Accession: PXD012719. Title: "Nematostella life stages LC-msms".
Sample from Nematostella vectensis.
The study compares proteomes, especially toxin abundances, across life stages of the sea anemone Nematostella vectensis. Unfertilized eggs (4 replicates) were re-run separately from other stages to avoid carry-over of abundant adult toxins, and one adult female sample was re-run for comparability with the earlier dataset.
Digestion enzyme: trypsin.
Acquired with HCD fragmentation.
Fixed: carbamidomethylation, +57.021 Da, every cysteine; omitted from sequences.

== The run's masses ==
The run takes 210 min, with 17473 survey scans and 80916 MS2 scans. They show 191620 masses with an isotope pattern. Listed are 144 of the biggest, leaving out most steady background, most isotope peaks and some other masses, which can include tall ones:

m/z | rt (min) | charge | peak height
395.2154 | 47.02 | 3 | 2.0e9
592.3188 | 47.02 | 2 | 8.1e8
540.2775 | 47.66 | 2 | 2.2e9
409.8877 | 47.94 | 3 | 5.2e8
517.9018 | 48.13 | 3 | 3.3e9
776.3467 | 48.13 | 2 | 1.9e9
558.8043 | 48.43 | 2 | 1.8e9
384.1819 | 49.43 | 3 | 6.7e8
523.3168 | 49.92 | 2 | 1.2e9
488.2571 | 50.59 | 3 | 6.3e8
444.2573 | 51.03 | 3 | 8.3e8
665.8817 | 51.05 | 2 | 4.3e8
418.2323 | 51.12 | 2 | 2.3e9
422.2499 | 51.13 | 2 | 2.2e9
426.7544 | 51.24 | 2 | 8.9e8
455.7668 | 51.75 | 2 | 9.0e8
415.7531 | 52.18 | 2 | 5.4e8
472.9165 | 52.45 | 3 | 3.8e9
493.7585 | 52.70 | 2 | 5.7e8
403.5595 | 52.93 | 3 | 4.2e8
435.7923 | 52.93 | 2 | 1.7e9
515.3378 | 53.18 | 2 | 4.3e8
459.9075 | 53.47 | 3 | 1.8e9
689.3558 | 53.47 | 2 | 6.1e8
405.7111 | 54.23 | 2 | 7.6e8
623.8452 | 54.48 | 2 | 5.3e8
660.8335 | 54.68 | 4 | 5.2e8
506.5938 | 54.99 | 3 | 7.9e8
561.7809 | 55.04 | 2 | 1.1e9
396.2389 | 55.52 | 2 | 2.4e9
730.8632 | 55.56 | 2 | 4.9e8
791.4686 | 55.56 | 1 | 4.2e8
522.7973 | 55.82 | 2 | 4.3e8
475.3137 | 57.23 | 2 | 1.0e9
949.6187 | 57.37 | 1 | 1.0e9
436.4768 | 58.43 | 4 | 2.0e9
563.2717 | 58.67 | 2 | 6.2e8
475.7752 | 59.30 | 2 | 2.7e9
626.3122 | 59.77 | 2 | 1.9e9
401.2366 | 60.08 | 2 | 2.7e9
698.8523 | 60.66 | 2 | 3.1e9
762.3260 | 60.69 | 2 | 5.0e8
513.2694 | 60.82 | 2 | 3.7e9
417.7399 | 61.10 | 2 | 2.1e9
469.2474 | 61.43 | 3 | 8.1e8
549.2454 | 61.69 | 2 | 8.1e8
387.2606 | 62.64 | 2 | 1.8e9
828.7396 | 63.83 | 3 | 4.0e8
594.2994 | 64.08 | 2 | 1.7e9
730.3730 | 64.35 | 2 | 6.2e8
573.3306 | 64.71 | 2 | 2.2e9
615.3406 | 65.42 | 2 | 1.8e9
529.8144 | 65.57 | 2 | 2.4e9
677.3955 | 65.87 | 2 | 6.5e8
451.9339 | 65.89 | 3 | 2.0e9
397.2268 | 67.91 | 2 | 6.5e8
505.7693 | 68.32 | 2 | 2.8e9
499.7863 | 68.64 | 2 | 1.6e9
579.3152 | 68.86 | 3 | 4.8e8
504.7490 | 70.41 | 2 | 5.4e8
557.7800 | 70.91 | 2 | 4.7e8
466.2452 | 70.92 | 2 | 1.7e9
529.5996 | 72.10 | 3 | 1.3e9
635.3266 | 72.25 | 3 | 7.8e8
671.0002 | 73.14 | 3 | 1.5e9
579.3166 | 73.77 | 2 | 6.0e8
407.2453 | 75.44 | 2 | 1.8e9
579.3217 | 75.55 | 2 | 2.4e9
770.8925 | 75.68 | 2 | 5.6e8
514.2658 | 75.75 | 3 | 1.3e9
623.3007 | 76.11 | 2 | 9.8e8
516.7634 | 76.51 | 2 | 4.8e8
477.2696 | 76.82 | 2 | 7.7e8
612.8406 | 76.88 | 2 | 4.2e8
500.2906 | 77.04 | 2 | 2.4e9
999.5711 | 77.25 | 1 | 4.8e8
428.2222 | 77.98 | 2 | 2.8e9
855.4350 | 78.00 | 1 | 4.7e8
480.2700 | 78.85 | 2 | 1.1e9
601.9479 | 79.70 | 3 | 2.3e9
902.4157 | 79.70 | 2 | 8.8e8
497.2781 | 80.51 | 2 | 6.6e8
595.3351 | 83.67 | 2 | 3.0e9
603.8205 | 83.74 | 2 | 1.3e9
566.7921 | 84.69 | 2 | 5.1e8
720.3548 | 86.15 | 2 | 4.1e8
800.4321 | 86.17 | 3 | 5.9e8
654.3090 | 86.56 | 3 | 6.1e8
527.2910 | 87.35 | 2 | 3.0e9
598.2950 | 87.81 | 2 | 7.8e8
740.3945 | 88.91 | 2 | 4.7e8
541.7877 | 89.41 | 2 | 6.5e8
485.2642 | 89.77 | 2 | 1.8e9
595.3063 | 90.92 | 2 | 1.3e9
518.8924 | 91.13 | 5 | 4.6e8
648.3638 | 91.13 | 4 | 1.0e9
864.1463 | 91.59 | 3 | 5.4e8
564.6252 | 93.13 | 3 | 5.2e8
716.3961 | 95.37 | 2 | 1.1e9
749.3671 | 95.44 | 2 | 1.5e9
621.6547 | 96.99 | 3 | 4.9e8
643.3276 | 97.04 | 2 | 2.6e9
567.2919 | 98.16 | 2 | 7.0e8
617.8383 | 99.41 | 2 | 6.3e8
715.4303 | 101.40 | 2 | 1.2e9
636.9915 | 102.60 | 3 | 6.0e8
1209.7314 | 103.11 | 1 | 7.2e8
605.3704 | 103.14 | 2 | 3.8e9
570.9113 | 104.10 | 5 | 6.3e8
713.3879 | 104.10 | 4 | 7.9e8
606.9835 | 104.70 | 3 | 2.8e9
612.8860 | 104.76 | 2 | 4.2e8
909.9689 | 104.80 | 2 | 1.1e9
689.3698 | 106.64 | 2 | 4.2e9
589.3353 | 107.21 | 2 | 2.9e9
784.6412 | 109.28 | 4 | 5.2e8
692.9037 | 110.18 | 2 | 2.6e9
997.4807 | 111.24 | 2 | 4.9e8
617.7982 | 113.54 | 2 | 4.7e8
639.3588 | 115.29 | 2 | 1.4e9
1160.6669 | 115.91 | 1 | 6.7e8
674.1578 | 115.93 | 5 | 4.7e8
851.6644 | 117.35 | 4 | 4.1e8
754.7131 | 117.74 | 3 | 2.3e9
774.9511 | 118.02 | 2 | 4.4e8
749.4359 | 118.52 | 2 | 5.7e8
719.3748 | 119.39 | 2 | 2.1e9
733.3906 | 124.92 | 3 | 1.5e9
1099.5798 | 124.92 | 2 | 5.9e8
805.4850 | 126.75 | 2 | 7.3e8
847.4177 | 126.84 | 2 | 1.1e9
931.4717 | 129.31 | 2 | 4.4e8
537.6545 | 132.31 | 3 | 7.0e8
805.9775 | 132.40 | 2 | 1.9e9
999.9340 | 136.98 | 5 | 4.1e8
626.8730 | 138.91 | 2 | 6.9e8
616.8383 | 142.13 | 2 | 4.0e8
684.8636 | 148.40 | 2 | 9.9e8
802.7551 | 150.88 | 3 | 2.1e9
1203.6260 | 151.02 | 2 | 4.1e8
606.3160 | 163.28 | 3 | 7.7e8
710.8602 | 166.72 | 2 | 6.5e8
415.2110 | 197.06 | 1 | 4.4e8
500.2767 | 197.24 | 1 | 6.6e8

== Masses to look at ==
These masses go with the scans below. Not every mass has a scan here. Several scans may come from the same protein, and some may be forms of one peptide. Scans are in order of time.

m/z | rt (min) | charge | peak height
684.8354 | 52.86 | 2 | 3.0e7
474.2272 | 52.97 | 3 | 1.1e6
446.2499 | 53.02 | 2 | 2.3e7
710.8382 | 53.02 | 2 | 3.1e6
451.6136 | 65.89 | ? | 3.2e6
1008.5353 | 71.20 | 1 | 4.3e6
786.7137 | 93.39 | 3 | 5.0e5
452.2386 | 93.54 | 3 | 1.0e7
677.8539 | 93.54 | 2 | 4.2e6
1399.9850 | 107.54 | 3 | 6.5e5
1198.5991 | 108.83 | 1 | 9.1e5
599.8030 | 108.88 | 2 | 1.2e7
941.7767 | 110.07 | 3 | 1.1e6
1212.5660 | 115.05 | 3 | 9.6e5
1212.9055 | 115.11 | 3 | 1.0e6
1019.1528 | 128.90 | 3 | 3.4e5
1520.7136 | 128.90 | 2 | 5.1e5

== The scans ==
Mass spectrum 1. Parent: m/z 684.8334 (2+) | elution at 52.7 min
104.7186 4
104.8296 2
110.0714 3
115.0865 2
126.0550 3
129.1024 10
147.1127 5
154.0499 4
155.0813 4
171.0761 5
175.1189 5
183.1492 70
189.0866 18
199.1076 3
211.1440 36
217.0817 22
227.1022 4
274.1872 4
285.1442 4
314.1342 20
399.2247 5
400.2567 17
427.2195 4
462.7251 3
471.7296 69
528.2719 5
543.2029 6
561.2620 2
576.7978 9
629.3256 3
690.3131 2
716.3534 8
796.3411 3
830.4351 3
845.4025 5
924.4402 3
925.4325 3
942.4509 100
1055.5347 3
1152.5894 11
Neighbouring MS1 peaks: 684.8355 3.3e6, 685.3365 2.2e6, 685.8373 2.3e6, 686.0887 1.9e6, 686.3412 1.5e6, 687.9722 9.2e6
Sequences that fit:
1) SEPLPESNDGPVK 0.99
Source protein: Protein disulfide-isomerase (NEMVEDRAFT_v1g218982, A7SXD7)
Peak assignments: 129.1024 (y1-H2O), 147.1127 (y1), 155.0813 (internal GP), 183.1492 (internal PL-CO), 189.0866 (a2), 199.1076 (internal EP-CO), 211.1440 (internal PL), 217.0817 (b2), 227.1022 (internal EP), 314.1342 (b3), 399.2247 (a4), 400.2567 (y4), 427.2195 (b4), 462.7251 (y9-H2O++), 471.7296 (y9++), 528.2719 (y10++), 543.2029 (internal PESND), 576.7978 (y11++), 629.3256 (y6), 716.3534 (y7), 845.4025 (y8), 924.4402 (y9-H2O), 925.4325 (y9-NH3), 942.4509 (y9), 1055.5347 (y10), 1152.5894 (y11)

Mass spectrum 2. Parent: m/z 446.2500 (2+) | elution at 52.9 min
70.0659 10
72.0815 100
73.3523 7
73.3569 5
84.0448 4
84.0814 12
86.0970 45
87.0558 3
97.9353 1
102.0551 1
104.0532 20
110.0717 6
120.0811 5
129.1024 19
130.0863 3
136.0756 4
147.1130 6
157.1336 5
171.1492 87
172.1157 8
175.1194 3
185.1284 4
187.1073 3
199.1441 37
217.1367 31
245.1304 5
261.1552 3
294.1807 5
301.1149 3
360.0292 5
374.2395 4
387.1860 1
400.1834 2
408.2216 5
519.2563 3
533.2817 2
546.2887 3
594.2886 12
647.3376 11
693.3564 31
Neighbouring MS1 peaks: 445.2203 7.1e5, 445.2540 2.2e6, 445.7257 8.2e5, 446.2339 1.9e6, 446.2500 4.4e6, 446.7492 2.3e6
Sequences that fit:
1) VVVGENFK 0.99
Source protein: Protein disulfide-isomerase (NEMVEDRAFT_v1g218982, A7SXD7)
Peak assignments: 72.0815 (Imm-V), 84.0448 (Imm-E-H2O), 84.0814 (Imm-K-NH3), 87.0558 (Imm-N), 102.0551 (Imm-E), 120.0811 (Imm-F), 129.1024 (y1-H2O), 130.0863 (y1-NH3), 147.1130 (y1), 171.1492 (a2), 199.1441 (b2), 294.1807 (y2), 301.1149 (internal GEN), 400.1834 (internal VGEN), 408.2216 (y3), 519.2563 (y4-H2O), 594.2886 (y5), 693.3564 (y6)

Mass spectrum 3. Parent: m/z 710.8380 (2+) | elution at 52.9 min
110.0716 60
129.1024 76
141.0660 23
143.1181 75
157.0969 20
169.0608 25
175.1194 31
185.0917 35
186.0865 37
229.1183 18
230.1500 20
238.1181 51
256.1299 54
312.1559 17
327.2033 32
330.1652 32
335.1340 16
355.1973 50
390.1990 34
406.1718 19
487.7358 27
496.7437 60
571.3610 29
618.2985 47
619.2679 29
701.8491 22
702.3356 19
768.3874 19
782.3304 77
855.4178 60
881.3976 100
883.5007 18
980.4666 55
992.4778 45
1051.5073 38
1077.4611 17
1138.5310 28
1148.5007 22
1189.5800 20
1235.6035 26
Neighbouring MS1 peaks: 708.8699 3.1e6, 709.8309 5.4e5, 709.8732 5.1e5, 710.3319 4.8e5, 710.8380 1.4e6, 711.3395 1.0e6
Sequences that fit:
1) ANPSAVVYNDAGDK 0.99
Source protein: Protein disulfide-isomerase (NEMVEDRAFT_v1g218982, A7SXD7)
Peak assignments: 129.1024 (y1-H2O), 169.0608 (b2-NH3), 186.0865 (b2), 238.1181 (internal PSA-H2O), 256.1299 (internal PSA), 355.1973 (internal PSAV), 390.1990 (y4), 618.2985 (y12++), 619.2679 (y6), 702.3356 (precursor-NH3++), 782.3304 (y7), 881.3976 (y8), 980.4666 (y9), 1051.5073 (y10), 1138.5310 (y11), 1235.6035 (y12)

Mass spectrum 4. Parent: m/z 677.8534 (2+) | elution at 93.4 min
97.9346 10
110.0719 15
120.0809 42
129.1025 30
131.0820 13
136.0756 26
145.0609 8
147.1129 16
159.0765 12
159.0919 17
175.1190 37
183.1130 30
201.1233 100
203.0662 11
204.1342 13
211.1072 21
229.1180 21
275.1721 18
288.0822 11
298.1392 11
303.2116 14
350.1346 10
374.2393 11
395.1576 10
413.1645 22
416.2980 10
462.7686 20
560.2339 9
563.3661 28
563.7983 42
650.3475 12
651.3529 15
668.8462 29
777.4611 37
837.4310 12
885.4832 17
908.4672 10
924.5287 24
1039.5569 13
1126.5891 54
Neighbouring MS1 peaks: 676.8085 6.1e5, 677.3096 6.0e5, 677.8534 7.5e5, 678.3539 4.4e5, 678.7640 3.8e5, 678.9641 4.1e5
Sequences that fit:
1) EVSDFVDFIKR 0.99
Source protein: Protein disulfide-isomerase (NEMVEDRAFT_v1g218982, A7SXD7)
Peak assignments: 120.0809 (Imm-F), 175.1190 (y1), 201.1233 (a2), 203.0662 (internal SD), 211.1072 (b2-H2O), 229.1180 (b2), 298.1392 (b3-H2O), 303.2116 (y2), 350.1346 (internal SDF), 413.1645 (b4-H2O), 416.2980 (y3), 462.7686 (y7++), 560.2339 (b5-H2O), 563.3661 (y4), 563.7983 (y9++), 668.8462 (precursor-H2O++), 777.4611 (y6), 924.5287 (y7), 1039.5569 (y8), 1126.5891 (y9)

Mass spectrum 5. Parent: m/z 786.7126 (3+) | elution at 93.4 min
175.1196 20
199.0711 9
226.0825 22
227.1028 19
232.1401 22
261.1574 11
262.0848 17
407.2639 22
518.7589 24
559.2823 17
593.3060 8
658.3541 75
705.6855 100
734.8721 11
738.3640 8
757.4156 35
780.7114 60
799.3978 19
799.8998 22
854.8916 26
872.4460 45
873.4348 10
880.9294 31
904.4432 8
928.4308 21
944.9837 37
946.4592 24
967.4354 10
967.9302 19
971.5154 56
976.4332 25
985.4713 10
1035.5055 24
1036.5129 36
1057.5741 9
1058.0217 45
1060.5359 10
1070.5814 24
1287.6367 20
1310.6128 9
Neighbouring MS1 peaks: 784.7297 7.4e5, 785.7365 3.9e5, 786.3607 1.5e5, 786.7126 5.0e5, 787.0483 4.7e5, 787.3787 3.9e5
Sequences that fit:
1) ENPEKYEGGREVSDFVDFIK 0.90
Source protein: Protein disulfide-isomerase (NEMVEDRAFT_v1g218982, A7SXD7)
Peak assignments: 226.0825 (b2-H2O), 407.2639 (y3), 705.6855 (y18+++), 734.8721 (y13++), 780.7114 (precursor-H2O+++), 799.3978 (y14++), 799.8998 (y14++ 13C), 880.9294 (y15++), 944.9837 (y16++), 967.4354 (b17-H2O++), 967.9302 (b17-NH3++), 976.4332 (b17++), 1058.0217 (y18++)

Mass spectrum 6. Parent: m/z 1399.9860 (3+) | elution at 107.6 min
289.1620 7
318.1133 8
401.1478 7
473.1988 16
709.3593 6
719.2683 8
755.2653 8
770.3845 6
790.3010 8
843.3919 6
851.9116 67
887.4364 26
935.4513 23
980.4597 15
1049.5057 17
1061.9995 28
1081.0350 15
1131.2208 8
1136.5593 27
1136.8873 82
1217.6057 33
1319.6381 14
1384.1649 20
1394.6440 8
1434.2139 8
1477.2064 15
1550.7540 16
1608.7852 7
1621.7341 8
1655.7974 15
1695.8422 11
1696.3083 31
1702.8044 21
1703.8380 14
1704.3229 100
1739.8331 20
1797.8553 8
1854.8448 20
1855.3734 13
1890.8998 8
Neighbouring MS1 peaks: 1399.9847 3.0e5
Sequences that fit:
1) MDATANDAPPNFSVQGFPTIYWAPANNKENPEKYEGGR picked at isotope +1 0.90
Source protein: Protein disulfide-isomerase (NEMVEDRAFT_v1g218982, A7SXD7)
Peak assignments: 289.1620 (y3), 318.1133 (b3), 401.1478 (b4-H2O), 709.3593 (y6), 719.2683 (b7), 790.3010 (b8), 843.3919 (y15-NH3++), 851.9116 (y15++), 887.4364 (y16++), 935.4513 (y8), 980.4597 (y17++), 1049.5057 (y9), 1061.9995 (y18++), 1217.6057 (y21++), 1319.6381 (y23++), 1655.7974 (y29++), 1695.8422 (y30-NH3++), 1702.8044 (y15), 1704.3229 (y30++), 1739.8331 (y31++)

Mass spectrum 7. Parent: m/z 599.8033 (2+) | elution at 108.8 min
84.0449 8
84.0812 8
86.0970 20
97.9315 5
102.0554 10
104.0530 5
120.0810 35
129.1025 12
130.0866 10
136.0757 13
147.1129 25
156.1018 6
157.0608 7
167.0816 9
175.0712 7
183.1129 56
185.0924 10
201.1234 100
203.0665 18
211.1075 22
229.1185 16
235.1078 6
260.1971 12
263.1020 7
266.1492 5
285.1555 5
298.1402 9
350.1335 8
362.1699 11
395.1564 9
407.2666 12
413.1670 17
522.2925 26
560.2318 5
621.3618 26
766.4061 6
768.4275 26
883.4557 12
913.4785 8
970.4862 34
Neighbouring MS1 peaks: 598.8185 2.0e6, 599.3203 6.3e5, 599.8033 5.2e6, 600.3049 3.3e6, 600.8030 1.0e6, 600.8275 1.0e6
Relative to scan 4, this peptide measures about 156.10 Da lighter. Recurring here: scan 4's b2. Moved by the same mass: scan 4's y2 to 147.1129 (y1 here), y3 to 260.1971 (y2 here), y4 to 407.2666 (y3 here), y6 to 621.3618 (y5 here), y7 to 768.4275 (y6 here).
Sequences that fit:
1) EVSDFVDFIK 0.99
Source protein: Protein disulfide-isomerase (NEMVEDRAFT_v1g218982, A7SXD7)
Peak assignments: 84.0449 (Imm-E-H2O), 84.0812 (Imm-K-NH3), 86.0970 (Imm-L/I), 102.0554 (a1), 120.0810 (Imm-F), 129.1025 (y1-H2O), 130.0866 (y1-NH3), 147.1129 (y1), 175.0712 (internal SD-CO), 201.1234 (a2), 203.0665 (internal SD), 211.1075 (b2-H2O), 229.1185 (b2), 235.1078 (internal DF-CO), 260.1971 (y2), 263.1020 (internal DF), 298.1402 (b3-H2O), 350.1335 (internal SDF), 362.1699 (internal DFV), 407.2666 (y3), 413.1670 (b4-H2O), 522.2925 (y4), 560.2318 (b5-H2O), 621.3618 (y5), 768.4275 (y6), 883.4557 (y7), 970.4862 (y8)

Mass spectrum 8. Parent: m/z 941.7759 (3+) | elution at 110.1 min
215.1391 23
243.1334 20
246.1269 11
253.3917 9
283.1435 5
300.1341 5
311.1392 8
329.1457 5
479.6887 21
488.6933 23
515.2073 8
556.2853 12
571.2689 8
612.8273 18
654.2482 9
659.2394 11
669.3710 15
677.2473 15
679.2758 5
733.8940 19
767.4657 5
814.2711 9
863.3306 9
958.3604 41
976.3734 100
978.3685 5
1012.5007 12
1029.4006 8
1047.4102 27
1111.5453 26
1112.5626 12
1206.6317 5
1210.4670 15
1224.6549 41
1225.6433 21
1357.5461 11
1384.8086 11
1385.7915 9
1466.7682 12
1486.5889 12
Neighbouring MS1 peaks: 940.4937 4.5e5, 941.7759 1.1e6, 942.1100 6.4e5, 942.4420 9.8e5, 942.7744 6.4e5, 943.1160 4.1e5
Sequences that fit:
1) EIVNDPTKDVLIEFYAPW(diox)CGHCK 0.30
Source protein: Protein disulfide-isomerase (NEMVEDRAFT_v1g218982, A7SXD7), if the peptide is right
Peak assignments: 215.1391 (a2), 243.1334 (b2), 283.1435 (internal FY-CO), 311.1392 (internal FY), 329.1457 (internal VND), 488.6933 (y7++), 556.2853 (b10++), 571.2689 (b5), 612.8273 (b11++), 669.3710 (b12++), 679.2758 (y10++), 733.8940 (b13++), 976.3734 (y7), 1012.5007 (b9), 1047.4102 (y8), 1111.5453 (b10), 1206.6317 (b11-H2O), 1210.4670 (y9), 1224.6549 (b11), 1357.5461 (y10), 1466.7682 (b13), 1486.5889 (y11)

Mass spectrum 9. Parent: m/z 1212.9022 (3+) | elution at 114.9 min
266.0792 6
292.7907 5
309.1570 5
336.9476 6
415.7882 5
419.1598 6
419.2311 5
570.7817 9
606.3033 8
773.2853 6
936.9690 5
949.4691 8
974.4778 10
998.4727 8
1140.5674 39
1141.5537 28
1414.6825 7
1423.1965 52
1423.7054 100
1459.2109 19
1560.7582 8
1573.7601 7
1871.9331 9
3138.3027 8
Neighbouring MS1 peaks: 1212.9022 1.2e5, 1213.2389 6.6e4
Sequences that fit:
1) MDATANDAPPN(deam)FSVQGFPTIYWAPANNKENPEK picked at isotope +1 0.55
2) MDATANDAPPNFSVQGFPTIYWAPANNKENPEK picked at isotope +2 0.15
3) MDATANDAPPNFSVQ(deam)GFPTIYWAPANNKENPEK picked at isotope +1 0.15
The extra dalton could be deamidation or an isotope peak.
Source protein: Protein disulfide-isomerase (NEMVEDRAFT_v1g218982, A7SXD7)
Peak assignments (first sequence): 419.1598 (b4), 570.7817 (y10++), 606.3033 (y11++), 773.2853 (b8-NH3), 1140.5674 (y10), 1414.6825 (y25-H2O++), 1423.7054 (y25++), 1459.2109 (y26++), 1560.7582 (y13), 1573.7601 (y28++), 1871.9331 (y16)

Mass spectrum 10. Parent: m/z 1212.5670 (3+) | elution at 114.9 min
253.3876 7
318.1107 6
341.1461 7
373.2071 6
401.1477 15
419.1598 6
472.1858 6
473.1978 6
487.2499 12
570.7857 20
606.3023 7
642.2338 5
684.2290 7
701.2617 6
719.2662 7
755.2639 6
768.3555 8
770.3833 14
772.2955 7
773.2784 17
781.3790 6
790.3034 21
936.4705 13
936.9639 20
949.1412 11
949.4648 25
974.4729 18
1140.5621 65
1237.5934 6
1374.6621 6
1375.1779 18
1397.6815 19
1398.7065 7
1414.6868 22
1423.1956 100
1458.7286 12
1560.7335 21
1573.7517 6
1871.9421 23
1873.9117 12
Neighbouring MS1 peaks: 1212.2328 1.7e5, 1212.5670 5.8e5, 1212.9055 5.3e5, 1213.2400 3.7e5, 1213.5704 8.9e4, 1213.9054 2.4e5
Sequences that fit:
1) MDATANDAPPNFSVQGFPTIYWAPANNKENPEK picked at isotope +1 0.90
Source protein: Protein disulfide-isomerase (NEMVEDRAFT_v1g218982, A7SXD7)
Peak assignments: 318.1107 (b3), 341.1461 (internal ENP), 373.2071 (y3), 401.1477 (b4-H2O), 419.1598 (b4), 472.1858 (b5-H2O), 487.2499 (y4), 570.7857 (y10++), 606.3023 (y11++), 701.2617 (b7-H2O), 719.2662 (b7), 772.2955 (b8-H2O), 773.2784 (b8-NH3), 790.3034 (b8), 936.4705 (y16++), 936.9639 (y16++ 13C), 1140.5621 (y10), 1374.6621 (y24++), 1397.6815 (y12), 1414.6868 (y25-NH3++), 1423.1956 (y25++), 1458.7286 (y26++), 1560.7335 (y13), 1871.9421 (y16)

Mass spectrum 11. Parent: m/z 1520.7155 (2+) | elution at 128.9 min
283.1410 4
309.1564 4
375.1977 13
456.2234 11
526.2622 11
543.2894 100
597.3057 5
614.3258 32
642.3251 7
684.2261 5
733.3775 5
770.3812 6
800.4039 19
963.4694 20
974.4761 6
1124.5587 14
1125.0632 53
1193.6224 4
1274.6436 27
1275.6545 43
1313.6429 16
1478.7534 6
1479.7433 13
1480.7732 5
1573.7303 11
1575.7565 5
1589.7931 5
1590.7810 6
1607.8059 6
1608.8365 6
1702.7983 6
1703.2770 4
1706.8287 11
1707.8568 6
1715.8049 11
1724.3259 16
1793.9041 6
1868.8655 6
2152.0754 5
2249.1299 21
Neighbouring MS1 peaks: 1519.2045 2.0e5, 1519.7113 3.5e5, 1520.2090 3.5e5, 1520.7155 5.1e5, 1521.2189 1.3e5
Sequences that fit:
1) MDATANDAPPNFSVQ(deam)GFPTIYWAPANNK picked at isotope +2 0.60
2) MDATANDAPPNFSVQGFPTIYWAPANNK picked at isotope +3 0.25
The extra dalton could be deamidation or an isotope peak.
Source protein: Protein disulfide-isomerase (NEMVEDRAFT_v1g218982, A7SXD7)
Peak assignments (first sequence): 283.1410 (internal PAN), 309.1564 (internal PPN), 375.1977 (y3), 456.2234 (internal PPNF), 526.2622 (y5-NH3), 543.2894 (y5), 597.3057 (y6-NH3), 614.3258 (y6), 642.3251 (internal PPNFSV), 800.4039 (y7), 963.4694 (y8), 1125.0632 (y20++), 1274.6436 (y11), 1275.6545 (y11 13C), 1478.7534 (y13), 1589.7931 (y14-H2O), 1590.7810 (y14-NH3), 1607.8059 (y14), 1706.8287 (y15), 1793.9041 (y16), 2152.0754 (y19), 2249.1299 (y20)

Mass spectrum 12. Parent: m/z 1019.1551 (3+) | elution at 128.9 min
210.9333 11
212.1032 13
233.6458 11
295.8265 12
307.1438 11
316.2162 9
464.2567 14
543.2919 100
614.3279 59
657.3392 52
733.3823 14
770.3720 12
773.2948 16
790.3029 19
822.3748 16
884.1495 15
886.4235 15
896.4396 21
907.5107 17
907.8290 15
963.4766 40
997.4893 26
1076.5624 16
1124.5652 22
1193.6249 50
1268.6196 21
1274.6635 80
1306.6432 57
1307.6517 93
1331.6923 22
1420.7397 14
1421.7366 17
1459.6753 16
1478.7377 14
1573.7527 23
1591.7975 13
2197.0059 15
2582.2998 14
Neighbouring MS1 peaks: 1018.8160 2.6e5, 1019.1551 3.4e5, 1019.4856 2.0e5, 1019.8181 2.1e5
Sequences that fit:
1) M(ox)DATANDAPPNFSVQGFPTIYWAPANNK picked at isotope +2 0.35
2) MDATANDAPP(ox)NFSVQGFPTIYWAPANNK picked at isotope +2 0.25
3) MDATANDAP(ox)PNFSVQGFPTIYWAPANNK picked at isotope +2 0.25
The peaks do not settle the modification site.
Source protein: Protein disulfide-isomerase (NEMVEDRAFT_v1g218982, A7SXD7)
Peak assignments (first sequence): 543.2919 (y5), 614.3279 (y6), 963.4766 (y8), 1076.5624 (y9), 1124.5652 (y20++), 1274.6635 (y11), 1421.7366 (y12), 1478.7377 (y13)

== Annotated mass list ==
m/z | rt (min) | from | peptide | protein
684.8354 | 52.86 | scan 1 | SEPLPESNDGPVK | Protein disulfide-isomerase (A7SXD7)
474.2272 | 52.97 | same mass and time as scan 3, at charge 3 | ANPSAVVYNDAGDK | Protein disulfide-isomerase (A7SXD7)
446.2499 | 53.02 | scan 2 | VVVGENFK | Protein disulfide-isomerase (A7SXD7)
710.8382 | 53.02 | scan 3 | ANPSAVVYNDAGDK | Protein disulfide-isomerase (A7SXD7)
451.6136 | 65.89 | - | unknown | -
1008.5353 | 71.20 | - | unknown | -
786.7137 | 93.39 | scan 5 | ENPEKYEGGREVSDFVDFIK | Protein disulfide-isomerase (A7SXD7)
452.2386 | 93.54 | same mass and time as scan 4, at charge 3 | EVSDFVDFIKR | Protein disulfide-isomerase (A7SXD7)
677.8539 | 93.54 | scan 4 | EVSDFVDFIKR | Protein disulfide-isomerase (A7SXD7)
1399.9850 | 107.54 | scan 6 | MDATANDAPPNFSVQGFPTIYWAPANNKENPEKYEGGR picked at isotope +1 | Protein disulfide-isomerase (A7SXD7)
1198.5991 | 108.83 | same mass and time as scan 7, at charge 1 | EVSDFVDFIK | Protein disulfide-isomerase (A7SXD7)
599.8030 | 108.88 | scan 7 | EVSDFVDFIK | Protein disulfide-isomerase (A7SXD7)
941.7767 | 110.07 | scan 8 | EIVNDPTKDVLIEFYAPW(diox)CGHCK (only a guess) | Protein disulfide-isomerase (A7SXD7), if the peptide is right
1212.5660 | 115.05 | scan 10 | MDATANDAPPNFSVQGFPTIYWAPANNKENPEK picked at isotope +1 | Protein disulfide-isomerase (A7SXD7)
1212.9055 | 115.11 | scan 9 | MDATANDAPPN(deam)FSVQGFPTIYWAPANNKENPEK picked at isotope +1 (uncertain) | Protein disulfide-isomerase (A7SXD7)
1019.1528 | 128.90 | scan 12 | M(ox)DATANDAPPNFSVQGFPTIYWAPANNK picked at isotope +2 (site uncertain) | Protein disulfide-isomerase (A7SXD7)
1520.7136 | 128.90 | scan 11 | MDATANDAPPNFSVQ(deam)GFPTIYWAPANNK picked at isotope +2 (uncertain) | Protein disulfide-isomerase (A7SXD7)

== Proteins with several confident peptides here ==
- Scans 1, 2, 3, 4, 5, 6, 7, 9, 10, 11 and 12: 9 peptides of Protein disulfide-isomerase (NEMVEDRAFT_v1g218982, A7SXD7). These scans cover residues 309-322, 352-372 and 419-467 of its 487 residues. Scan 8 may belong here too.